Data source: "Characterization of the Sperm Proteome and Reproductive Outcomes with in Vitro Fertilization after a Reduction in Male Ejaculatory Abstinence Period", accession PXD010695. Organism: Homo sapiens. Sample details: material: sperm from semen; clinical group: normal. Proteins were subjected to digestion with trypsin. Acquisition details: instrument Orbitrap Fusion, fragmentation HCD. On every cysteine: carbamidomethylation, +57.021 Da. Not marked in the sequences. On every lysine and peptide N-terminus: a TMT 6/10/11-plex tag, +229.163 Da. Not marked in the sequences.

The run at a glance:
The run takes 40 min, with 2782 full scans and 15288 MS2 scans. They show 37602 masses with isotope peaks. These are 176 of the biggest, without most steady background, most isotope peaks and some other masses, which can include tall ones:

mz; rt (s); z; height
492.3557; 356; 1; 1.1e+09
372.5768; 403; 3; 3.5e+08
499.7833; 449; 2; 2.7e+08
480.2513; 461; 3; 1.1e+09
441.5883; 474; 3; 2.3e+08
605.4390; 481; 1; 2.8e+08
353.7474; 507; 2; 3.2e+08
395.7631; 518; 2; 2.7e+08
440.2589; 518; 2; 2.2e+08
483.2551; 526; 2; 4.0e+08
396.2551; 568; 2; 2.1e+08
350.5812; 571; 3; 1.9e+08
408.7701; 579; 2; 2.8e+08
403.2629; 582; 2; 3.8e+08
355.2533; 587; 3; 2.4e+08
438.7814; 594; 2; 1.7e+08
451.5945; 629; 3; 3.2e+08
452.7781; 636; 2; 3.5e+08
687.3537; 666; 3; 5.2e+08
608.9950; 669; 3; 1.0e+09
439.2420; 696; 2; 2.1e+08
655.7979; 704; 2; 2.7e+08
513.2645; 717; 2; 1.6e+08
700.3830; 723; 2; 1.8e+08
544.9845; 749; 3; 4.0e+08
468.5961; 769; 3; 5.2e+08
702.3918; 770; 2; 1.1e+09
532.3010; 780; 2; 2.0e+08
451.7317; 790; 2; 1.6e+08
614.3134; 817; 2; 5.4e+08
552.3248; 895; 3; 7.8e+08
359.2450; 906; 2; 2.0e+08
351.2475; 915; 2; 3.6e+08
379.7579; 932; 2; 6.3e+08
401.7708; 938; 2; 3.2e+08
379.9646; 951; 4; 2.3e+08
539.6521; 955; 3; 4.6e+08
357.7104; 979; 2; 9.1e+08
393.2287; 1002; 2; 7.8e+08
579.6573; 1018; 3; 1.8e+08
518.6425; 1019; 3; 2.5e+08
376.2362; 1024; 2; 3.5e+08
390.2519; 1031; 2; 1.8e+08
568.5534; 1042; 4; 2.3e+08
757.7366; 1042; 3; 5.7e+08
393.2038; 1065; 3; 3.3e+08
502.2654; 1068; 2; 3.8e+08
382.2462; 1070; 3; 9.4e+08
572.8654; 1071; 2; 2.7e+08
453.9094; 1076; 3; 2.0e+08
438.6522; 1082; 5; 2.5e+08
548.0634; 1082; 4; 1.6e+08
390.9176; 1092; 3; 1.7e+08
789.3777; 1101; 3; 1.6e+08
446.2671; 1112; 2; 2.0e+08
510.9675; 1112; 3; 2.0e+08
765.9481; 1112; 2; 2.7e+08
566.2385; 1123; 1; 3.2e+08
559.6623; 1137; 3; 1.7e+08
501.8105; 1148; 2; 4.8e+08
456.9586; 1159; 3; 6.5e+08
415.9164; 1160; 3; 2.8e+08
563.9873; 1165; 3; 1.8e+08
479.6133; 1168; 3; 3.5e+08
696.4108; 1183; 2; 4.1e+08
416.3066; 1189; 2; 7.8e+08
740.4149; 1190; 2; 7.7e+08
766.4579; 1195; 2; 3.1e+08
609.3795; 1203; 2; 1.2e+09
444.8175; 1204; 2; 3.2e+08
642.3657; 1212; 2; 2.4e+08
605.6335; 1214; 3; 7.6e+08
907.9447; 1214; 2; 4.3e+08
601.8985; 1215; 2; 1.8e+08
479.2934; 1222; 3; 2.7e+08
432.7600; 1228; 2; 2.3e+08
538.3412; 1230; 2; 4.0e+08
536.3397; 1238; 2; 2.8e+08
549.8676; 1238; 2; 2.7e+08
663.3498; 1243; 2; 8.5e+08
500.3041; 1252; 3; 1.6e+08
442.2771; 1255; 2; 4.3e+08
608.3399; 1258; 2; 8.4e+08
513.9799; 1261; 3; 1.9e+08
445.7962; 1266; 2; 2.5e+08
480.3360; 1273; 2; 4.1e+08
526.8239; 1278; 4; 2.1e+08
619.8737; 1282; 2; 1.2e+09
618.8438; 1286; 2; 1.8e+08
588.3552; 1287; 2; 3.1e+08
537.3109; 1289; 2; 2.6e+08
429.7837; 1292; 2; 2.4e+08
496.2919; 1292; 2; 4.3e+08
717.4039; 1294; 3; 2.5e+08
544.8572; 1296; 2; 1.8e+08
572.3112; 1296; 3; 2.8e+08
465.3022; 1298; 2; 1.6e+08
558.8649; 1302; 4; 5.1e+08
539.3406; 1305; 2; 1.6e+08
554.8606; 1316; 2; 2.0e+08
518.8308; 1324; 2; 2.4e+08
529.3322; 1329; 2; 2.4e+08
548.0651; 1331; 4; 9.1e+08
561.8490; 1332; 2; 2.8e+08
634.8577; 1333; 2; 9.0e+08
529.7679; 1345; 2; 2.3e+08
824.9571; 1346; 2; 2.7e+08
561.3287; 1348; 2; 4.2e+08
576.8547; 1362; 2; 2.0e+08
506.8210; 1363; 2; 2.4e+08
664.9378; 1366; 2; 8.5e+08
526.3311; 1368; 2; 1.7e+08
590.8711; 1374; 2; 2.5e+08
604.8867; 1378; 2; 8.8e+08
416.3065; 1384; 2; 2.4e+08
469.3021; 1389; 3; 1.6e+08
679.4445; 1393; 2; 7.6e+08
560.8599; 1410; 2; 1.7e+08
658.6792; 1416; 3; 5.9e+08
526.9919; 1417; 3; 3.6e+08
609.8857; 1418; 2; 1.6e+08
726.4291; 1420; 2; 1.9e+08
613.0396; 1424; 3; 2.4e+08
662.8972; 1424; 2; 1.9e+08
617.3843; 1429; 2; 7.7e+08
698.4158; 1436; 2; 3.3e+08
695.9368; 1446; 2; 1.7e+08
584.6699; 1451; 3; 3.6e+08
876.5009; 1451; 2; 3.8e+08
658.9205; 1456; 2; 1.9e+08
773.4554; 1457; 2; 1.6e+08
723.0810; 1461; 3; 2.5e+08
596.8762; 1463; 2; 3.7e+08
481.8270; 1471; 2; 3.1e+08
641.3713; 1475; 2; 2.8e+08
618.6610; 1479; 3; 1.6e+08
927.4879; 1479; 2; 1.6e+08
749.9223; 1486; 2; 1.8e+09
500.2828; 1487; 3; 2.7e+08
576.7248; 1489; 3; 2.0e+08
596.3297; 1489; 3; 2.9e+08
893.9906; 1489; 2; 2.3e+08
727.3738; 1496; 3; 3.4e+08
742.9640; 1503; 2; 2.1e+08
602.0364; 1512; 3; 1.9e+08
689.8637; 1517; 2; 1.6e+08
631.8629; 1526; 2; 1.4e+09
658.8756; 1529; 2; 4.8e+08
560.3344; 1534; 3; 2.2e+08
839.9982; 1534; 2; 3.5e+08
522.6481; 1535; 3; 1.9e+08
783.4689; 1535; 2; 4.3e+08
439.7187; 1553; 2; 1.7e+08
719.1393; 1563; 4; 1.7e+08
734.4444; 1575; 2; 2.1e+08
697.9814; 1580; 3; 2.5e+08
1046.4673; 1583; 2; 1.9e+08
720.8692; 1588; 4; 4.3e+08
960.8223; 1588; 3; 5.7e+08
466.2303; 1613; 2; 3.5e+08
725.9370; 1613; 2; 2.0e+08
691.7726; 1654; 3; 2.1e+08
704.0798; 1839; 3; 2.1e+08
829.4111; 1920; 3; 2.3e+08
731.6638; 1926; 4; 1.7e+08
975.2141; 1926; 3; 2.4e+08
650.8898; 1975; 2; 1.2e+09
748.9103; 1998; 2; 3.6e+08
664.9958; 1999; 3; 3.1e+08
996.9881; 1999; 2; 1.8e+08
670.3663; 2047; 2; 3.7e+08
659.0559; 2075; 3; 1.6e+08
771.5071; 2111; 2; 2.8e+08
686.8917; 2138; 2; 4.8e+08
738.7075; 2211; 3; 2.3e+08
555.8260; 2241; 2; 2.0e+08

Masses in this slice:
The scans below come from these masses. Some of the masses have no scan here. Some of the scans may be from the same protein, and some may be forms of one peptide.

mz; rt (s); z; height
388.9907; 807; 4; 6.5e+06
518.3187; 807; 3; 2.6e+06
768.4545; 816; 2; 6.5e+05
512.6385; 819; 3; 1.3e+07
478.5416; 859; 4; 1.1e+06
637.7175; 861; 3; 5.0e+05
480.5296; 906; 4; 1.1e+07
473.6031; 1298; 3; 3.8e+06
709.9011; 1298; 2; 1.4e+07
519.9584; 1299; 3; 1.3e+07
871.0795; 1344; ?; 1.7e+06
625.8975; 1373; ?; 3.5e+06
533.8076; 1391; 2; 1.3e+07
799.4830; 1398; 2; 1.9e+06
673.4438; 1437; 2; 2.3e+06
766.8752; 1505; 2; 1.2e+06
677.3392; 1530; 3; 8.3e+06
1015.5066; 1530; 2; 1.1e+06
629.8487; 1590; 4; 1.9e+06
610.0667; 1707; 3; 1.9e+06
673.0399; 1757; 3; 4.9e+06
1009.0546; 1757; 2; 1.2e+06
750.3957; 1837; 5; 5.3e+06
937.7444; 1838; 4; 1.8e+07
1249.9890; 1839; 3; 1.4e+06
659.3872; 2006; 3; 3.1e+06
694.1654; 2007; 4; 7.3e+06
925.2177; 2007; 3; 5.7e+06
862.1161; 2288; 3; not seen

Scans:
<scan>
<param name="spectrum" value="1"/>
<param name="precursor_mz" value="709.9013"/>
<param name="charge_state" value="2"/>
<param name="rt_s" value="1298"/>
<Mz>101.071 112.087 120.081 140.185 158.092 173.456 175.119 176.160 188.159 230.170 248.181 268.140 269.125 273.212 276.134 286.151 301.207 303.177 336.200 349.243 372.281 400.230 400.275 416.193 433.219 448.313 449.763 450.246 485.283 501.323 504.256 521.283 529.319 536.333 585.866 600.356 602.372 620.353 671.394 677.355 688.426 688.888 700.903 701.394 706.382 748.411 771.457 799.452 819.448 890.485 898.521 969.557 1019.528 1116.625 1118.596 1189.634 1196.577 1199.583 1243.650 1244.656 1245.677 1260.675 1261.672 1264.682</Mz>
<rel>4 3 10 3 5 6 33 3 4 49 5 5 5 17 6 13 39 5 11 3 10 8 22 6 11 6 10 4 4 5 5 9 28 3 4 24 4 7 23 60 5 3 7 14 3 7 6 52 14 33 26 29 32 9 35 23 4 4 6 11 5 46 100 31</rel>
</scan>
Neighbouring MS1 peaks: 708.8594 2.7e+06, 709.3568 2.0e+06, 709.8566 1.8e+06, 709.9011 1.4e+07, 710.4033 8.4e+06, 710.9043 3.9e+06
Proposed peptide: AVEAAQVAFQR
Confidence: firm
Peak annotations: y1 (175.119); y2 (303.177); y3 (450.246); y4 (521.283); y5 (620.353); y6 (748.411); y7 (819.448); y8 (890.485); y9 (1019.528); y10 (1118.596); b1 (301.207); b2 (400.275); b3 (529.319); b4 (600.356); b5 (671.394); b6 (799.452); b7 (898.521); b8 (969.557); b9 (1116.625); y1-NH3 (158.092); y2-NH3 (286.151); y3-NH3 (433.219); y4-NH3 (504.256); a1 (273.212); a2 (372.281); a3 (501.323); a6 (771.457); parent-H2O^2+ (700.903); parent-NH3^2+ (701.394); internal FQ (276.134); immonium Q (101.071); immonium R-NH3 (112.087); immonium F (120.081); tag ion (230.170)

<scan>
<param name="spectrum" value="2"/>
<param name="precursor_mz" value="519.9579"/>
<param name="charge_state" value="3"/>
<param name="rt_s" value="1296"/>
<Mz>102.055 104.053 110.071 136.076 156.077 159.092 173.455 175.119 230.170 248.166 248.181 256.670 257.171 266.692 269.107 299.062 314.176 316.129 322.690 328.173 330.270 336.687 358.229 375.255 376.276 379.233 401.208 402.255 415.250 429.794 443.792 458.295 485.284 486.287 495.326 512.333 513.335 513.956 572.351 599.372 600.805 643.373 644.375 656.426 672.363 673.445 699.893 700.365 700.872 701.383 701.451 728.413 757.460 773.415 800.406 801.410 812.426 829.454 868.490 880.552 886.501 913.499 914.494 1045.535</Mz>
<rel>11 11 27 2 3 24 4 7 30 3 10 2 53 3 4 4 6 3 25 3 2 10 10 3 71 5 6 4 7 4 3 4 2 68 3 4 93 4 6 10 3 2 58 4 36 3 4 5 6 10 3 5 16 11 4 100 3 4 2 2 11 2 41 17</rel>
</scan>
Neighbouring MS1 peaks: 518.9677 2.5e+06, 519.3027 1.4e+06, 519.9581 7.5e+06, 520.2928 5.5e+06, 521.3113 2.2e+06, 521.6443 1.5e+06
Proposed peptide: QQWEIMHK
Confidence: firm
Peak annotations: y1 (376.276); y2 (513.335); y2^2+ (257.171); y3 (644.375); y3^2+ (322.690); y4 (757.460); y4^2+ (379.233); y5 (886.501); b1 (358.229); b2 (486.287); b3 (672.363); b4 (801.410); b5 (914.494); b6 (1045.535); y2-H2O (495.326); y3-NH3^2+ (314.176); y5-H2O (868.490); a2 (458.295); a4 (773.415); parent-H2O^3+ (513.956); internal MH (269.107); internal WE (316.129); immonium E (102.055); immonium M (104.053); immonium H (110.071); immonium W (159.092); tag ion (230.170)

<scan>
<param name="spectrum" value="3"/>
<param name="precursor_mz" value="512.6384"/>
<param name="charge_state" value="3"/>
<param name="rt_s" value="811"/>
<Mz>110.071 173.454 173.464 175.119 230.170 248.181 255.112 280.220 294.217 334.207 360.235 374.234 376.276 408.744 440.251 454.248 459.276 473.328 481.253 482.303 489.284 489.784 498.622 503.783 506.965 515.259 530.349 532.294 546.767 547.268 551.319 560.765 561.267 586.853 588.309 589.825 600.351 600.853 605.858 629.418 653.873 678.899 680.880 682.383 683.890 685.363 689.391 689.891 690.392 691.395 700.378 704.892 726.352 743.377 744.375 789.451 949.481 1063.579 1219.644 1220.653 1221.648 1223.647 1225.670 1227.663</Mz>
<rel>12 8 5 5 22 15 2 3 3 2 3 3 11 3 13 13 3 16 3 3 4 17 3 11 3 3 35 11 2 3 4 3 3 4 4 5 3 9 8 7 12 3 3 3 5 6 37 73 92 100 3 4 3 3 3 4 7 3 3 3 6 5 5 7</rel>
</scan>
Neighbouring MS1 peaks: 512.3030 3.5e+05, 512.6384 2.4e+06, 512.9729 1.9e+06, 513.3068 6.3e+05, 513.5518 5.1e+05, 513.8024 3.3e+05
Proposed peptide: KCCVGPK
Confidence: firm
Peak annotations: y1 (376.276); y2 (473.328); y3 (530.349); y4 (629.418); y5 (789.451); y6 (949.481); b1^2+ (294.217); b2^2+ (374.234); b3^2+ (454.248); b4^2+ (503.783); b5 (1063.579); b5^2+ (532.294); parent-NH3^3+ (506.965); tag ion (230.170)

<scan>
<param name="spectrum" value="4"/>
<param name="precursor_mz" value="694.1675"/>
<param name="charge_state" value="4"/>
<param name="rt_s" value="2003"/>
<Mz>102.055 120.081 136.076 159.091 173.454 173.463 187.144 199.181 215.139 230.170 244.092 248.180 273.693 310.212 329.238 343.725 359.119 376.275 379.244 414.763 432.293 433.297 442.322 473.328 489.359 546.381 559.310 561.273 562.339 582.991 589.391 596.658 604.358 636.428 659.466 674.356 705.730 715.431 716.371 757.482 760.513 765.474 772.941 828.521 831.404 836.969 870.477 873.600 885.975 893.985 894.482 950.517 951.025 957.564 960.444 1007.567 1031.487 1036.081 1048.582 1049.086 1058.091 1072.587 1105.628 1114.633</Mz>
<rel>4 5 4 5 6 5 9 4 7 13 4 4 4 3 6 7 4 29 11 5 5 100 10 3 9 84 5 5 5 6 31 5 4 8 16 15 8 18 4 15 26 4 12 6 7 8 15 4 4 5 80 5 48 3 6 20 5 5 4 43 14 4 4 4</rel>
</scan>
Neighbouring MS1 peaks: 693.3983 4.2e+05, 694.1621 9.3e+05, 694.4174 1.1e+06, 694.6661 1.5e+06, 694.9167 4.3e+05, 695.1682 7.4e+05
Proposed peptide: VIFPAAEDKDQDLITIIGK
Confidence: firm
Peak annotations: y1 (376.275); y2 (433.297); y3 (546.381); y3^2+ (273.693); y4 (659.466); y5 (760.513); y6 (873.600); b1 (329.238); b2 (442.322); b3 (589.391); b5 (757.482); b6 (828.521); b7 (957.564); b8 (1072.587); b9^2+ (715.431); b10^2+ (772.941); b11^2+ (836.969); b12^2+ (894.482); b13^2+ (951.025); b14^2+ (1007.567); b15^2+ (1058.091); b16^2+ (1114.633); y15-NH3^2+ (1036.081); b12-NH3^2+ (885.975); b15-H2O^2+ (1049.086); b16-H2O^2+ (1105.628); internal IT-CO (187.144); internal IT (215.139); internal DQ (244.092); internal DQD (359.119); immonium E (102.055); immonium F (120.081); tag ion (230.170)

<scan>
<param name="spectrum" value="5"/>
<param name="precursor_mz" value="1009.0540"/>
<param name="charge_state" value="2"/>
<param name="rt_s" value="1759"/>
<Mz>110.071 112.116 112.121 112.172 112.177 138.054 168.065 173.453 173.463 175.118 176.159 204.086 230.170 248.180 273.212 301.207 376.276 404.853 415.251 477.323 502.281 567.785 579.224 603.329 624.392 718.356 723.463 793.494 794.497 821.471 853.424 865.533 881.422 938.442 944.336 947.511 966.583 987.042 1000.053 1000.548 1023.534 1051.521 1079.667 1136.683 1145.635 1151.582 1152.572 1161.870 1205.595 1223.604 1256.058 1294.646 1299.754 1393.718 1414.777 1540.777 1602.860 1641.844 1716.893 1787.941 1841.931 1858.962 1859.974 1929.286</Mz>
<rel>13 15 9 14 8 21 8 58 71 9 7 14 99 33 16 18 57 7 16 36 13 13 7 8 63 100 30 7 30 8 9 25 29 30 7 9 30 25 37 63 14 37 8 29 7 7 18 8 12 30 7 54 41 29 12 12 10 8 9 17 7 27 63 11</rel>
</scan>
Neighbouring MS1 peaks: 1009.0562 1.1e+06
Proposed peptide: ANSTDYGLTAAVFTK
Confidence: firm
Peak annotations: y1 (376.276); y2 (477.323); y3 (624.392); y4 (723.463); y5 (794.497); y6 (865.533); y7 (966.583); y8 (1079.667); y9 (1136.683); y10 (1299.754); y11 (1414.777); y13 (1602.860); y14 (1716.893); b1 (301.207); b2 (415.251); b3 (502.281); b4 (603.329); b5 (718.356); b6 (881.422); b7 (938.442); b8 (1051.521); b9 (1152.572); b10 (1223.604); b11 (1294.646); b12 (1393.718); b13 (1540.777); b14 (1641.844); b10-H2O (1205.595); a1 (273.212); a6 (853.424); a8 (1023.534); parent-H2O^2+ (1000.053); parent-NH3^2+ (1000.548); tag ion (230.170)

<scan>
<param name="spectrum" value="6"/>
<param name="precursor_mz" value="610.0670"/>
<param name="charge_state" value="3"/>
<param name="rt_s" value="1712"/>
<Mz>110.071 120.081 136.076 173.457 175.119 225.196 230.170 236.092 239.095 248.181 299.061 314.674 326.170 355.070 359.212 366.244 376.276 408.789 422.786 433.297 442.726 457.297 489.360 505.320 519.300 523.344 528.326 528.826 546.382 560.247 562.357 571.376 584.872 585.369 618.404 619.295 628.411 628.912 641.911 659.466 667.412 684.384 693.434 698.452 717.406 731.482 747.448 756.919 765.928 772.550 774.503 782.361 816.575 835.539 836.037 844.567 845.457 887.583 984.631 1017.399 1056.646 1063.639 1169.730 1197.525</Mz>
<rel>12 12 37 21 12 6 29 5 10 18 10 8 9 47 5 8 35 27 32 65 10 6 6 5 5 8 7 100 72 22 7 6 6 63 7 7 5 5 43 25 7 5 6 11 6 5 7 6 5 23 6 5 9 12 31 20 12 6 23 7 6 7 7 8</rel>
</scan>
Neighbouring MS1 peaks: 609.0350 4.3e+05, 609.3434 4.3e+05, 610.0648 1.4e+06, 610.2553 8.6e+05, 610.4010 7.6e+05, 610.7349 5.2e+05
Proposed peptide: KSGLPDLILGK
Confidence: firm
Peak annotations: y1 (376.276); y2 (433.297); y3 (546.382); y4 (659.466); y5 (772.550); y6 (887.583); y7 (984.631); b3 (731.482); b3^2+ (366.244); b4 (844.567); b4^2+ (422.786); b6 (1056.646); b6^2+ (528.826); b7 (1169.730); b7^2+ (585.369); b8^2+ (641.911); b9^2+ (698.452); a4 (816.575); internal LPD (326.170); tag ion (230.170)

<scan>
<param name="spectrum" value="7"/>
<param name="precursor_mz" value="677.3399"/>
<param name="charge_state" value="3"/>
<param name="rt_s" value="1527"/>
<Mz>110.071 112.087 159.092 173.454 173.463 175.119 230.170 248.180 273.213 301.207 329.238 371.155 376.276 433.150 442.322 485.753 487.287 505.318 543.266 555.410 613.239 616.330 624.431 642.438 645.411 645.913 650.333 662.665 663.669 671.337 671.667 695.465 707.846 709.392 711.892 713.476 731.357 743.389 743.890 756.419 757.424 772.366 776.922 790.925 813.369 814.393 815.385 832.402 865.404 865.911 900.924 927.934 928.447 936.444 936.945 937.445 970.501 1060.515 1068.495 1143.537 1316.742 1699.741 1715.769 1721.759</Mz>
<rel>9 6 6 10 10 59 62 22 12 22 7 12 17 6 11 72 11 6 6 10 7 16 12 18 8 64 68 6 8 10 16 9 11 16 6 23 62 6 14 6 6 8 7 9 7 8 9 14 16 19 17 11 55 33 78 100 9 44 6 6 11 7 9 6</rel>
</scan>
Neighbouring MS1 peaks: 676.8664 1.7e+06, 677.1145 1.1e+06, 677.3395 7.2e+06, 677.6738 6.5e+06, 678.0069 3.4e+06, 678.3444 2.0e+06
Proposed peptide: AWEDTLDKYCDR
Confidence: firm
Peak annotations: y1 (175.119); y4 (613.239); y5 (970.501); y5^2+ (485.753); y6^2+ (543.266); y8^2+ (650.333); y9^2+ (707.846); y10^2+ (772.366); y11^2+ (865.404); b1 (301.207); b2 (487.287); b3 (616.330); b4 (731.357); b5 (832.402); b7 (1060.515); b8^2+ (709.392); b9^2+ (790.925); b11^2+ (928.447); y3-NH3 (433.150); y6-NH3 (1068.495); b5-H2O (814.393); a1 (273.213); parent-H2O^3+ (671.337); parent-NH3^3+ (671.667); immonium R-NH3 (112.087); immonium W (159.092); tag ion (230.170); y11^2+ M+1 (865.911)

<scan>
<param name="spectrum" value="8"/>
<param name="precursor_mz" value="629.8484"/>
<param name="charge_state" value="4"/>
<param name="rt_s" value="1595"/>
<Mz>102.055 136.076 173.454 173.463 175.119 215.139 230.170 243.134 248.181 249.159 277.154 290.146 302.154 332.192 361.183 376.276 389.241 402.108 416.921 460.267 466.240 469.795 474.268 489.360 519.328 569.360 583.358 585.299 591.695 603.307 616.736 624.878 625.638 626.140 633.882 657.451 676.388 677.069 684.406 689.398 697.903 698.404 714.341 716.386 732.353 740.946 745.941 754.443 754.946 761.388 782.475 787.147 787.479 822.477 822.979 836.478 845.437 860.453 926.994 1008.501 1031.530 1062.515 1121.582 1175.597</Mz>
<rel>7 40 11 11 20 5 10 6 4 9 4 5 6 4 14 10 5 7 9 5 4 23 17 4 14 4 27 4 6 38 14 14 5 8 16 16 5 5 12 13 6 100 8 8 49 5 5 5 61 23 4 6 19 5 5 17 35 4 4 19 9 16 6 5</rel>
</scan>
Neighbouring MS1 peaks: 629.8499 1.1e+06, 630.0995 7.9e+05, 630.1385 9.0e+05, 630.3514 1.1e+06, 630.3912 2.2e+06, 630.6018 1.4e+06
Proposed peptide: KHVDVQTELYLEEIADR
Confidence: firm
Peak annotations: y1 (175.119); y2 (290.146); y3 (361.183); y4 (474.268); y5 (603.307); y6 (732.353); y7 (845.437); y8 (1008.501); y9 (1121.582); b4^2+ (469.795); b5^2+ (519.328); b6^2+ (583.358); b6^3+ (389.241); b7^2+ (633.882); b8^2+ (698.404); b9^2+ (754.946); b10^2+ (836.478); y5-H2O (585.299); y6-H2O (714.341); b7-H2O^2+ (624.878); b8-H2O^2+ (689.398); b9-H2O^2+ (745.941); internal EL-CO (215.139); internal EL (243.134); internal LY-CO (249.159); internal LY (277.154); immonium E (102.055); immonium Y (136.076); tag ion (230.170)

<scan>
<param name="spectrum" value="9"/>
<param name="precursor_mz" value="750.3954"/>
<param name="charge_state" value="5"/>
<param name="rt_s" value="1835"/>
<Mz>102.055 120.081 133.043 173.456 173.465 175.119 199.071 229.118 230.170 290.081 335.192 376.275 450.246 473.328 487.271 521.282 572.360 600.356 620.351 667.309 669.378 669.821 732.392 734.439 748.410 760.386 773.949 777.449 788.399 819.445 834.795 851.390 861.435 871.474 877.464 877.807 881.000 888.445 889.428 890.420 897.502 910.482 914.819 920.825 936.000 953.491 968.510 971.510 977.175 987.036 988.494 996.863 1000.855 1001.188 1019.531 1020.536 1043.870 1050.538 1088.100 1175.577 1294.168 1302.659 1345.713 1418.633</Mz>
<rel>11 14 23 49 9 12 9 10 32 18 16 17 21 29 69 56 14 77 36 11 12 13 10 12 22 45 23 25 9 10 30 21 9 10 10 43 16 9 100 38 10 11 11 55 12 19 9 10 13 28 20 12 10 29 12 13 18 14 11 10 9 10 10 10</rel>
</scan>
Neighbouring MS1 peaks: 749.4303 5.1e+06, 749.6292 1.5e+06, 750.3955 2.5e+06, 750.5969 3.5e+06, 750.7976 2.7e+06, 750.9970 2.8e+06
Relative to scan 1, this peptide measures about 2329.15 Da heavier. Recurring here: that scan's y1, y3, y4, y5, y6, y7 and y9.
Proposed peptide: EQICEVEEGDKPDVDKAVEAAQVAFQR
Confidence: firm
Peak annotations: y1 (175.119); y3 (450.246); y4 (521.282); y5 (620.351); y6 (748.410); y7 (819.445); y9 (1019.531); y12^2+ (773.949); y14^2+ (881.000); y16^2+ (987.036); y17^3+ (777.449); y19^3+ (834.795); y20^3+ (877.807); y21^3+ (920.825); y23^3+ (996.863); b2 (487.271); b3 (600.356); b4 (760.386); b5 (889.428); b6 (988.494); b10 (1418.633); b11^2+ (888.445); b17^3+ (877.464); b18^3+ (910.482); b19^3+ (953.491); b20^3+ (977.175); b21^3+ (1000.855); a3 (572.360); a4 (732.392); a5 (861.435); internal EV (229.118); internal CE (290.081); immonium E (102.055); immonium F (120.081); immonium C(cam) (133.043); tag ion (230.170); b21^3+ M+1 (1001.188); y9 M+1 (1020.536)

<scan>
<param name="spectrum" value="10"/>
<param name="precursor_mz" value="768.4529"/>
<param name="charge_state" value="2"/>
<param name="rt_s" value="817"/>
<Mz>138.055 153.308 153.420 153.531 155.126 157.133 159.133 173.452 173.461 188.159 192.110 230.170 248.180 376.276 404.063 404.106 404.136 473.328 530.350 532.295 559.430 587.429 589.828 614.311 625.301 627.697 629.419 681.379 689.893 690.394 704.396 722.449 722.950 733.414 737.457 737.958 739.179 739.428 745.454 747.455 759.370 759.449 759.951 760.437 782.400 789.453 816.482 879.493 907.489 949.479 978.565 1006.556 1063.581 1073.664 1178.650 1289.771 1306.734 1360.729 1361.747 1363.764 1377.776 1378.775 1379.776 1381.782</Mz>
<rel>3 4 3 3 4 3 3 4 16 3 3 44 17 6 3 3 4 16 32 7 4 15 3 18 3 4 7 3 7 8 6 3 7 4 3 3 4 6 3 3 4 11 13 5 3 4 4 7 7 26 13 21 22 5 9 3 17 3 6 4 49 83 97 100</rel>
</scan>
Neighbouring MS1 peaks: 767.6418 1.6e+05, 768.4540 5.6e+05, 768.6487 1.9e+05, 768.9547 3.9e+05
Same neutral mass as scan 3, at another charge and at about the same time. Shared peaks include that scan's b5, b5^2+, y1, y2, y3, y4, y5 and y6.
Proposed peptide: KCCVGPK
Confidence: firm
Peak annotations: y1 (376.276); y2 (473.328); y3 (530.350); y4 (629.419); y5 (789.453); y6 (949.479); b1 (587.429); b2 (747.455); b3 (907.489); b4 (1006.556); b5 (1063.581); b5^2+ (532.295); a1 (559.430); a3 (879.493); a4 (978.565); parent-H2O^2+ (759.449); tag ion (230.170); parent-H2O^2+ M+1 (759.951)

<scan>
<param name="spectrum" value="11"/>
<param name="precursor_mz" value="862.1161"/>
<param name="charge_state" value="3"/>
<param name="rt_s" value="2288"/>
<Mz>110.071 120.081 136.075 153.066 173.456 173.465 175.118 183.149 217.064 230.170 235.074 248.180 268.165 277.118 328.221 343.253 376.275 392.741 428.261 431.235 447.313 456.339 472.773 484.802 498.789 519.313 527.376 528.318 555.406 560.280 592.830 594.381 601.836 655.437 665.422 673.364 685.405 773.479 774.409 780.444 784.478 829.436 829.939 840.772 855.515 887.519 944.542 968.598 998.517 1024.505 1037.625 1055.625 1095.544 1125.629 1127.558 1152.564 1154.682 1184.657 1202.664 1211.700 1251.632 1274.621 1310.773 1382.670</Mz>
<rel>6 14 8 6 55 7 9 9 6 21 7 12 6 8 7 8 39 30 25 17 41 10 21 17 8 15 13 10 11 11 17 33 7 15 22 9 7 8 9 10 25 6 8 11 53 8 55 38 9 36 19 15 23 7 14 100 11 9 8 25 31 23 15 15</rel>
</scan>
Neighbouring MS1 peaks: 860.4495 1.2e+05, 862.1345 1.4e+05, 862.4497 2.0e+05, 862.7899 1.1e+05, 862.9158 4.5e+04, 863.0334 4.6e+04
Proposed peptide: LAIQEALSM(ox)MVGAYSTLEGAQR
Confidence: firm
Peak annotations: y1 (175.118); y4 (431.235); y5 (560.280); y6 (673.364); y7 (774.409); y9 (1024.505); y10 (1095.544); y11 (1152.564); y12 (1251.632); y13 (1382.670); b1 (343.253); b3 (527.376); b4 (655.437); b5 (784.478); b6 (855.515); b7 (968.598); b8 (1055.625); b9 (1202.664); b8-H2O (1037.625); b9-H2O (1184.657); internal SM(ox)-H2O (217.064); internal SM(ox) (235.074); immonium Y (136.075); tag ion (230.170)

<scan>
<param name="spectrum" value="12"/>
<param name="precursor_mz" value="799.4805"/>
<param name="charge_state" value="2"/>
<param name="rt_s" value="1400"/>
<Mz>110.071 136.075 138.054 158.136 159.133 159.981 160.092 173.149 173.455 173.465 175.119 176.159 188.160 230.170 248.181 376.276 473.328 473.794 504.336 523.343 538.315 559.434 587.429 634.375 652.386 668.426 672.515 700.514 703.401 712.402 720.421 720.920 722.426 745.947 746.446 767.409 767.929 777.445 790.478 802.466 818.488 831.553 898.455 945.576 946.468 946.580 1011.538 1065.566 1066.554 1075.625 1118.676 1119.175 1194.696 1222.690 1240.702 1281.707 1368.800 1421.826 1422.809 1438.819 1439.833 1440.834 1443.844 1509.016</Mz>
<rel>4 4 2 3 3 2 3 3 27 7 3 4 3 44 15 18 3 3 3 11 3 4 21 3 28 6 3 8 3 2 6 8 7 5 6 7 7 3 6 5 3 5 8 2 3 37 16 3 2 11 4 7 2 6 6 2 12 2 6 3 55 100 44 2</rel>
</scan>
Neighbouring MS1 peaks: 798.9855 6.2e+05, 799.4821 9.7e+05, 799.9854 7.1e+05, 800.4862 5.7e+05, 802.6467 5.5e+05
Proposed peptide: KIMDEFK
Confidence: firm
Peak annotations: y1 (376.276); y2 (523.343); y3 (652.386); y4 (767.409); y5 (898.455); y6 (1011.538); b1 (587.429); b2 (700.514); b3 (831.553); b4 (946.580); b4^2+ (473.794); b5 (1075.625); b5^2+ (538.315); b6 (1222.690); y3-H2O (634.375); a1 (559.434); a2 (672.515); a6 (1194.696); parent-H2O^2+ (790.478); tag ion (230.170)

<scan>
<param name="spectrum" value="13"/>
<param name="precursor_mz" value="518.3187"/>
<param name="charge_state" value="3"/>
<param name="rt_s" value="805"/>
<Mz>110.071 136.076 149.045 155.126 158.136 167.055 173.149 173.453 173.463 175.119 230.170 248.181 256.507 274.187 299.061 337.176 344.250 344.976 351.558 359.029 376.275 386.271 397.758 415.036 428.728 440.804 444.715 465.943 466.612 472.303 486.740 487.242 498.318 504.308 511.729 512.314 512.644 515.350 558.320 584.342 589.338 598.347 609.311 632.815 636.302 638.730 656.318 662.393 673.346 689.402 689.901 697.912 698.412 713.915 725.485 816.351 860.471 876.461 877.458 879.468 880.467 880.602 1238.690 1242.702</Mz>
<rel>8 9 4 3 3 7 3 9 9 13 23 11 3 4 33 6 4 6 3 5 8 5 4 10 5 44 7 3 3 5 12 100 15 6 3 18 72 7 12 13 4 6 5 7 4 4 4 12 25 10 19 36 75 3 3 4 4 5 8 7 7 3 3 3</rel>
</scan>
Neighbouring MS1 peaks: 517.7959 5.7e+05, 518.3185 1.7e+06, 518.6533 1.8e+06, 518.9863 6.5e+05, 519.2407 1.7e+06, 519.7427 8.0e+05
Proposed peptide: RGDDFKK
Confidence: good
Peak annotations: y1 (376.275); y3 (880.602); y3^2+ (440.804); y4^2+ (498.318); y6^2+ (584.342); b1 (386.271); b3 (558.320); b4 (673.346); b4^2+ (337.176); b6^2+ (589.338); b4-NH3 (656.318); parent-H2O^3+ (512.314); parent-NH3^3+ (512.644); tag ion (230.170)

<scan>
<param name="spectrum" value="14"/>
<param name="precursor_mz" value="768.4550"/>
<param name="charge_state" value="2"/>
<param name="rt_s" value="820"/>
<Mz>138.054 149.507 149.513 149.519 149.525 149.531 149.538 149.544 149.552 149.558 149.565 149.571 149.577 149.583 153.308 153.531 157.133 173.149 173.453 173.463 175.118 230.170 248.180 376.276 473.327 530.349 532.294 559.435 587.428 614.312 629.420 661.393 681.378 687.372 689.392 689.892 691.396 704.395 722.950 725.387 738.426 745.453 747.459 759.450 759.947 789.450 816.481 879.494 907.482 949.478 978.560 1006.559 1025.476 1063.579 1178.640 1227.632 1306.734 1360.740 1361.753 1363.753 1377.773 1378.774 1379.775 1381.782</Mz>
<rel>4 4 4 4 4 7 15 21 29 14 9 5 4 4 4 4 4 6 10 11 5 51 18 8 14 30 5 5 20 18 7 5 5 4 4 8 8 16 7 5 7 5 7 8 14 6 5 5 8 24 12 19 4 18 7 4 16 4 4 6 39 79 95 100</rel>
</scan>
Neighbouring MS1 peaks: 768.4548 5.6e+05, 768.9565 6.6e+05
The same neutral mass as scan 3, in a different charge state and at about the same time. Shared peaks include scan 3's b5, b5^2+, y1, y2, y3, y4, y5 and y6.
Proposed peptide: KCCVGPK
Confidence: firm
Peak annotations: y1 (376.276); y2 (473.327); y3 (530.349); y4 (629.420); y5 (789.450); y6 (949.478); b1 (587.428); b2 (747.459); b3 (907.482); b4 (1006.559); b5 (1063.579); b5^2+ (532.294); a1 (559.435); a3 (879.494); a4 (978.560); parent-H2O^2+ (759.450); parent-NH3^2+ (759.947); tag ion (230.170)

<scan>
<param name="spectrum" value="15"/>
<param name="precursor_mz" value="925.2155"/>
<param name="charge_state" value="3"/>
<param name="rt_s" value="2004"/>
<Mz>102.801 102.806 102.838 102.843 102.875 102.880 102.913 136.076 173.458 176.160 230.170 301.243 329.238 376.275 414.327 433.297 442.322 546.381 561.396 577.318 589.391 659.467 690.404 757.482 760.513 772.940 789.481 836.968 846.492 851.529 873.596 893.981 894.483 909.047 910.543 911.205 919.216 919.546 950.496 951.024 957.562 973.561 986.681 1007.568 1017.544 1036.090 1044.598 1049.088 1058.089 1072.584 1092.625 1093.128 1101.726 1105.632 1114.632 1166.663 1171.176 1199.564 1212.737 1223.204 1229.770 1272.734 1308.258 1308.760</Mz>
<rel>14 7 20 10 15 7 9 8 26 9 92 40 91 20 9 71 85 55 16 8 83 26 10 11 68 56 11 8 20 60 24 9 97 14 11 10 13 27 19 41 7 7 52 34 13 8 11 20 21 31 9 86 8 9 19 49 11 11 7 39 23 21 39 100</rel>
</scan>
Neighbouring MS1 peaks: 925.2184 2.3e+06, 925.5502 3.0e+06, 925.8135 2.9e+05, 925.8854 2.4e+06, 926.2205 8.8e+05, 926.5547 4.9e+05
The same neutral mass as scan 4, in a different charge state and at about the same time. Recurring here: scan 4's b15^2+, b16^2+, y1, y2, y3, y4, y5 and y6.
Proposed peptide: VIFPAAEDKDQDLITIIGK
Confidence: firm
Peak annotations: y1 (376.275); y2 (433.297); y3 (546.381); y4 (659.467); y5 (760.513); y6 (873.596); y7 (986.681); y9 (1229.770); y11^2+ (851.529); y12^2+ (909.047); y13^2+ (973.561); y15^2+ (1044.598); y16^2+ (1093.128); y17^2+ (1166.663); y18^2+ (1223.204); b1 (329.238); b2 (442.322); b3 (589.391); b5 (757.482); b7 (957.562); b8 (1072.584); b10^2+ (772.940); b11^2+ (836.968); b12^2+ (894.483); b13^2+ (951.024); b14^2+ (1007.568); b15^2+ (1058.089); b16^2+ (1114.632); b17^2+ (1171.176); y9-NH3 (1212.737); y15-NH3^2+ (1036.090); b15-H2O^2+ (1049.088); b16-H2O^2+ (1105.632); a1 (301.243); a2 (414.327); a3 (561.396); parent-H2O^3+ (919.216); parent-NH3^3+ (919.546); tag ion (230.170)

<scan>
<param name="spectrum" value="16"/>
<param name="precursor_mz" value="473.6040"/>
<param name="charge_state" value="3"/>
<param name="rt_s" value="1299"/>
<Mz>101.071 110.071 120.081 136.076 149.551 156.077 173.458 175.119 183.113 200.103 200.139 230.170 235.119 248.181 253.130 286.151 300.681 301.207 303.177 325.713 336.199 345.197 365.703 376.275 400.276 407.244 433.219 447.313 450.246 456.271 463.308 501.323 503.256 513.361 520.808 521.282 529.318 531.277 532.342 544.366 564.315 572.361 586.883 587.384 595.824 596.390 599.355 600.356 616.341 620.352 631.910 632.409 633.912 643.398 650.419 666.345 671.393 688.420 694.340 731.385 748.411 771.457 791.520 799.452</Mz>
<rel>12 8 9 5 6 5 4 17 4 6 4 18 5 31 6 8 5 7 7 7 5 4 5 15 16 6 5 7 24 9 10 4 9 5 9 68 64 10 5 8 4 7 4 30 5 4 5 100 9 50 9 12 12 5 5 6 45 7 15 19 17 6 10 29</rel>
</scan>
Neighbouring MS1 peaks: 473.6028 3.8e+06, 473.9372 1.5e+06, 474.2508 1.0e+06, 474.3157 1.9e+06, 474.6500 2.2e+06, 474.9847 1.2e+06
Same neutral mass as scan 1, in a different charge state and at about the same time. Recurring here: scan 1's b5, b6, y1, y2, y3, y4, y5 and y6.
Proposed peptide: AVEAAQVAFQR
Confidence: firm
Peak annotations: y1 (175.119); y2 (303.177); y3 (450.246); y4 (521.282); y5 (620.352); y6 (748.411); b1 (301.207); b2 (400.276); b3 (529.318); b4 (600.356); b5 (671.393); b6 (799.452); y2-NH3 (286.151); y3-NH3 (433.219); y6-NH3 (731.385); a3 (501.323); a4 (572.361); a5 (643.398); a6 (771.457); internal AQ (200.103); immonium Q (101.071); immonium F (120.081); tag ion (230.170)

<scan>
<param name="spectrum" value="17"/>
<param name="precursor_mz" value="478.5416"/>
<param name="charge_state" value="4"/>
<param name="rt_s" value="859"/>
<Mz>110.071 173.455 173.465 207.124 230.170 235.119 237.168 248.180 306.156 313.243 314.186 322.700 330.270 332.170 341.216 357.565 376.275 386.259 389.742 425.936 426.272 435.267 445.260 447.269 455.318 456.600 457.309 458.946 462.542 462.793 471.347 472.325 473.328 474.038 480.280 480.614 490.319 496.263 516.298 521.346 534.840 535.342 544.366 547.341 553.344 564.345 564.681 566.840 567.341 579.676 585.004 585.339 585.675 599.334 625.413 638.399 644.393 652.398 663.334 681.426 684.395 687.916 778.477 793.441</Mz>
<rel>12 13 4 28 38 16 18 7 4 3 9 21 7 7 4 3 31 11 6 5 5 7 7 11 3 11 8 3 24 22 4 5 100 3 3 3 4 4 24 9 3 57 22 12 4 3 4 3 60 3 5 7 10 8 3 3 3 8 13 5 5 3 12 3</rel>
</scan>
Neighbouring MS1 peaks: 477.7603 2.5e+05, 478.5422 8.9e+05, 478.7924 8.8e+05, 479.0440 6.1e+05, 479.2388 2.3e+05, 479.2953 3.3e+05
Proposed peptide: SAGAM(ox)LKPHAPK
Confidence: firm
Peak annotations: y1 (376.275); y2 (473.328); y2^2+ (237.168); y3 (544.366); y4 (681.426); y4^2+ (341.216); y5 (778.477); y5^2+ (389.742); b3 (445.260); b4 (516.298); b5 (663.334); b7^2+ (567.341); b9^2+ (684.395); b9^3+ (456.600); b10^3+ (480.280); y2-H2O (455.318); b5-CH4SO (599.334); parent-CH4SO^4+ (462.542); parent-H2O^4+ (474.038); internal PH-CO (207.124); internal PH (235.119); internal PHA (306.156); internal LK (471.347); immonium H (110.071); tag ion (230.170); parent-CH4SO^4+ M+1 (462.793); b10^3+ M+1 (480.614)

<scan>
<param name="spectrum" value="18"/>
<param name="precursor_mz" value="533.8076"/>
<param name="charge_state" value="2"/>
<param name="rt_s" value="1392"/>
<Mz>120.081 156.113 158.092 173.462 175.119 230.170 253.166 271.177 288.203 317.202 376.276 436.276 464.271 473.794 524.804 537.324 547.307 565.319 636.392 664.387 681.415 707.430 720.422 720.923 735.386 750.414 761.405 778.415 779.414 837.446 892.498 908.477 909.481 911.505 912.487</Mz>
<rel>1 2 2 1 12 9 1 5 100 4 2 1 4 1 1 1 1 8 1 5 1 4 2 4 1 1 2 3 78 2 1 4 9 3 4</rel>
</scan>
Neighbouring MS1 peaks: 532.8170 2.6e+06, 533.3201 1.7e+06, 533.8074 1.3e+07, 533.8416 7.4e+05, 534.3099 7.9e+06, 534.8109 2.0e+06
Proposed peptide: SFTVDIR
Confidence: firm
Peak annotations: y1 (175.119); y2 (288.203); y6 (750.414); b1 (317.202); b2 (464.271); b3 (565.319); b4 (664.387); b5 (779.414); b6 (892.498); y1-NH3 (158.092); y2-NH3 (271.177); b3-H2O (547.307); b5-H2O (761.405); a2 (436.276); a3 (537.324); a4 (636.392); parent-H2O^2+ (524.804); immonium F (120.081); tag ion (230.170)

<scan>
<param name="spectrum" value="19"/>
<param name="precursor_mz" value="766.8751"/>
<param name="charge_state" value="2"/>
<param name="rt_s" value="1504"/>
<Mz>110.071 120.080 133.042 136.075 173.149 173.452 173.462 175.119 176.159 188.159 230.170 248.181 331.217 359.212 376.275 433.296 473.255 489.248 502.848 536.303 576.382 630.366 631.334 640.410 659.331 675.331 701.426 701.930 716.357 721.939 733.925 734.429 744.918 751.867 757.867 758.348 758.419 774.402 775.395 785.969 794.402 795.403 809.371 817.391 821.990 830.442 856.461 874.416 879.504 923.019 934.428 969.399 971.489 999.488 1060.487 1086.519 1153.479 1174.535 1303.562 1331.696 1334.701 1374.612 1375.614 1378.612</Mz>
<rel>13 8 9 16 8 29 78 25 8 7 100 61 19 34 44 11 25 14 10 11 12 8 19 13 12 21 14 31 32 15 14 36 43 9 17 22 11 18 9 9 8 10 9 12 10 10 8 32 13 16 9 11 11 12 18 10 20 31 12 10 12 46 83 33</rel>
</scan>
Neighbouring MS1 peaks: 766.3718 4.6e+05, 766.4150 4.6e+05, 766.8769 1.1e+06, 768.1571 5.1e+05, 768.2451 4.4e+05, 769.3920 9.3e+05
Proposed peptide: ENWGPWSAGGSR
Confidence: firm
Peak annotations: y1 (175.119); y8 (817.391); y9 (874.416); y10 (1060.487); y11 (1174.535); b1 (359.212); b2 (473.255); b3 (659.331); b4 (716.357); b6 (999.488); b7 (1086.519); b5-H2O (795.403); a1 (331.217); a3 (631.334); a6 (971.489); parent-H2O^2+ (757.867); tag ion (230.170)

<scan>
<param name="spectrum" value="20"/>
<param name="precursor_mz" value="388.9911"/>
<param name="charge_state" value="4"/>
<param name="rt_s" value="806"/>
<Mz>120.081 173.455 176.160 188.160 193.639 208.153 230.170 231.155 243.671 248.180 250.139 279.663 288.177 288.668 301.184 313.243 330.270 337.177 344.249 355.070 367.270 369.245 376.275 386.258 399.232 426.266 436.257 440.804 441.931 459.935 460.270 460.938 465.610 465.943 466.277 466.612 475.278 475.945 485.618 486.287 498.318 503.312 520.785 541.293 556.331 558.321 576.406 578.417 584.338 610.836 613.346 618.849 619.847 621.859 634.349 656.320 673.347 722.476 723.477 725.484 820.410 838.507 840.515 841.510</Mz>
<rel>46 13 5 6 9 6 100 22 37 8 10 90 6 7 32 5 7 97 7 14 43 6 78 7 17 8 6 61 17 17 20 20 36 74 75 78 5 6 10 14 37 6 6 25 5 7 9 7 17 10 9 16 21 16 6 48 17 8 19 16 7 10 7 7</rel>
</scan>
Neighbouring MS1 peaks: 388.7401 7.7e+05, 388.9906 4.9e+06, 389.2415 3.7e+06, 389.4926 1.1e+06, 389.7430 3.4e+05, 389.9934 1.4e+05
Same neutral mass as scan 13, at another charge and at about the same time. Recurring here: scan 13's b3, b4, b4^2+, y1, y3^2+, y4^2+ and y6^2+.
Proposed peptide: RGDDFKK
Confidence: firm
Peak annotations: y1 (376.275); y2^2+ (367.270); y3^2+ (440.804); y4^2+ (498.318); y6^2+ (584.338); b1^2+ (193.639); b3 (558.321); b3^2+ (279.663); b4 (673.347); b4^2+ (337.177); b5 (820.410); b2-NH3 (426.266); b3-NH3 (541.293); b4-NH3 (656.320); immonium F (120.081); tag ion (230.170)

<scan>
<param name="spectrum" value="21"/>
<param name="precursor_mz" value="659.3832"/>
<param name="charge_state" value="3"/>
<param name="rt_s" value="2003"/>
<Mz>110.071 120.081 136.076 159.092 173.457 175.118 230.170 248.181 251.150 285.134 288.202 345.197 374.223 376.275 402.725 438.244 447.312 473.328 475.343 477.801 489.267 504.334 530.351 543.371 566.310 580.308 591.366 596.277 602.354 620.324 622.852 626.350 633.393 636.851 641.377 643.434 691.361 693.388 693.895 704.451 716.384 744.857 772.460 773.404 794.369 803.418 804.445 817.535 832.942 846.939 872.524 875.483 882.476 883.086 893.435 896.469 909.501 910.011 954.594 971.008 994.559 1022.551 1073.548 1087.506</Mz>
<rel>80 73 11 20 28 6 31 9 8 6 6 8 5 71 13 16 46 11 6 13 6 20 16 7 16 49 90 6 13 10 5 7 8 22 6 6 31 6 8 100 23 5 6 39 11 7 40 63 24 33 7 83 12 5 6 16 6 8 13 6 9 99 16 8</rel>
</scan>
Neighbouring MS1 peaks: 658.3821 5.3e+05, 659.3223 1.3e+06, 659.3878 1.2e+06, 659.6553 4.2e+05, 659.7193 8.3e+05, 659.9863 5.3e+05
Proposed peptide: DQFALAFHLISQK
Confidence: firm
Peak annotations: y1 (376.275); y2 (504.334); y3 (591.366); y4 (704.451); y5 (817.535); y6 (954.594); y6^2+ (477.801); b1 (345.197); b3 (620.324); b4 (691.361); b5 (804.445); b6 (875.483); b7 (1022.551); b8^2+ (580.308); b9^2+ (636.851); b10^2+ (693.388); a7 (994.559); internal HL (251.150); internal FH (285.134); immonium H (110.071); immonium F (120.081); tag ion (230.170); b10^2+ M+1 (693.895)

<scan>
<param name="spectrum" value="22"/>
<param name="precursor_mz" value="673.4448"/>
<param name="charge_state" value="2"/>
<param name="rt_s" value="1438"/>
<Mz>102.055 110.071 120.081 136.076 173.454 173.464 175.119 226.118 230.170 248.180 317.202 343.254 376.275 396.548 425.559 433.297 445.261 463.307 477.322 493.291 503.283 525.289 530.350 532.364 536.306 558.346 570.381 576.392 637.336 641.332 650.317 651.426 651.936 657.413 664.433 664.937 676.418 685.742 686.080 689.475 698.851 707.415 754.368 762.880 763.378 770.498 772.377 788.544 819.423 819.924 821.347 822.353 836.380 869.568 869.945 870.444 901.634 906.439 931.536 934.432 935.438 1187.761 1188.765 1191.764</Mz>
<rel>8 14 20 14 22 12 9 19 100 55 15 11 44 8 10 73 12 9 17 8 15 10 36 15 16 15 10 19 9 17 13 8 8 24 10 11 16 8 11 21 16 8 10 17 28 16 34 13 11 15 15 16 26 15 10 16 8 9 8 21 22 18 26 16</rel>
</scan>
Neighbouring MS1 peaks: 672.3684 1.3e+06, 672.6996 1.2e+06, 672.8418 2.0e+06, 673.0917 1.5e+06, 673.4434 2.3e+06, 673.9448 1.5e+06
Proposed peptide: SQLVLVTK
Confidence: firm
Peak annotations: y1 (376.275); y2 (477.322); y3 (576.392); y4 (689.475); y5 (788.544); y6 (901.634); b1 (317.202); b2 (445.261); b3 (558.346); b4 (657.413); b5 (770.498); b6 (869.568); a3 (530.350); parent-H2O^2+ (664.433); parent-NH3^2+ (664.937); tag ion (230.170)

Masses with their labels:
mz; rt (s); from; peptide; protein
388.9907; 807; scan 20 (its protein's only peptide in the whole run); RGDDFKK; UBXN4 (rests on one peptide)
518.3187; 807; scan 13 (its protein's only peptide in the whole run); RGDDFKK; UBXN4 (rests on one peptide)
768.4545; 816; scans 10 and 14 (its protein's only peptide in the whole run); KCCVGPK; DEFB129 (rests on one peptide)
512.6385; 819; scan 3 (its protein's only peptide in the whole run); KCCVGPK; DEFB129 (rests on one peptide)
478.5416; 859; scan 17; SAGAM(ox)LKPHAPK; ECPAS
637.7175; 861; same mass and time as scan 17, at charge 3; SAGAM(ox)LKPHAPK; ECPAS
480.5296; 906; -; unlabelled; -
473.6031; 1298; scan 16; AVEAAQVAFQR; ALDH1A3
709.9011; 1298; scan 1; AVEAAQVAFQR; ALDH1A3
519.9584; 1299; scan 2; QQWEIMHK; RSPH3
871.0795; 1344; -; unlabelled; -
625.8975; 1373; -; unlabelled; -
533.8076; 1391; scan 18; SFTVDIR; HDLBP
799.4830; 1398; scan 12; KIMDEFK; HDLBP
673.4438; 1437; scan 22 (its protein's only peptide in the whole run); SQLVLVTK; PARP9 (rests on one peptide)
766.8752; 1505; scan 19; ENWGPWSAGGSR; MYO1E
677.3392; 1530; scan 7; AWEDTLDKYCDR; ECM1
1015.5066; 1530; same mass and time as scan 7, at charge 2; AWEDTLDKYCDR; ECM1
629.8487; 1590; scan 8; KHVDVQTELYLEEIADR; RSPH3
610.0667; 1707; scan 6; KSGLPDLILGK; EPS15
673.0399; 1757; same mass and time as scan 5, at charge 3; ANSTDYGLTAAVFTK; ALDH1A3
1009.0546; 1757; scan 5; ANSTDYGLTAAVFTK; ALDH1A3
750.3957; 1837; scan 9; EQICEVEEGDKPDVDKAVEAAQVAFQR; ALDH1A3
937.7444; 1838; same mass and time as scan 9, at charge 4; EQICEVEEGDKPDVDKAVEAAQVAFQR; ALDH1A3
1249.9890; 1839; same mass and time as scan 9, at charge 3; EQICEVEEGDKPDVDKAVEAAQVAFQR; ALDH1A3
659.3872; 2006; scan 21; DQFALAFHLISQK; EPS15
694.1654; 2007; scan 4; VIFPAAEDKDQDLITIIGK; HDLBP
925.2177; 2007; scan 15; VIFPAAEDKDQDLITIIGK; HDLBP
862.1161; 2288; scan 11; LAIQEALSM(ox)MVGAYSTLEGAQR; ECPAS

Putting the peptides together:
- Scans 1, 5, 9 and 16: 3 peptides of Retinaldehyde dehydrogenase 3 (ALDH1A3, P47895). These scans cover residues 58-84 and 432-446 of its 512 residues.
- Scans 2 and 8: 2 peptides of Radial spoke head protein 3 homolog (RSPH3, Q86UC2). These scans cover residues 251-267 and 380-387 of its 560 residues.
- Scans 4, 12, 15 and 18: 3 peptides of Vigilin (HDLBP, Q00341). These scans cover residues 727-733, 761-779 and 1152-1158 of its 1268 residues.
- Scans 6 and 21: 2 peptides of Epidermal growth factor receptor substrate 15 (EPS15, P42566). These scans cover residues 45-55 and 280-292 of its 896 residues.
- Scans 11 and 17: 2 peptides of Proteasome adapter and scaffold protein ECM29 (ECPAS, Q5VYK3). These scans cover residues 457-478 and 1284-1295 of its 1845 residues.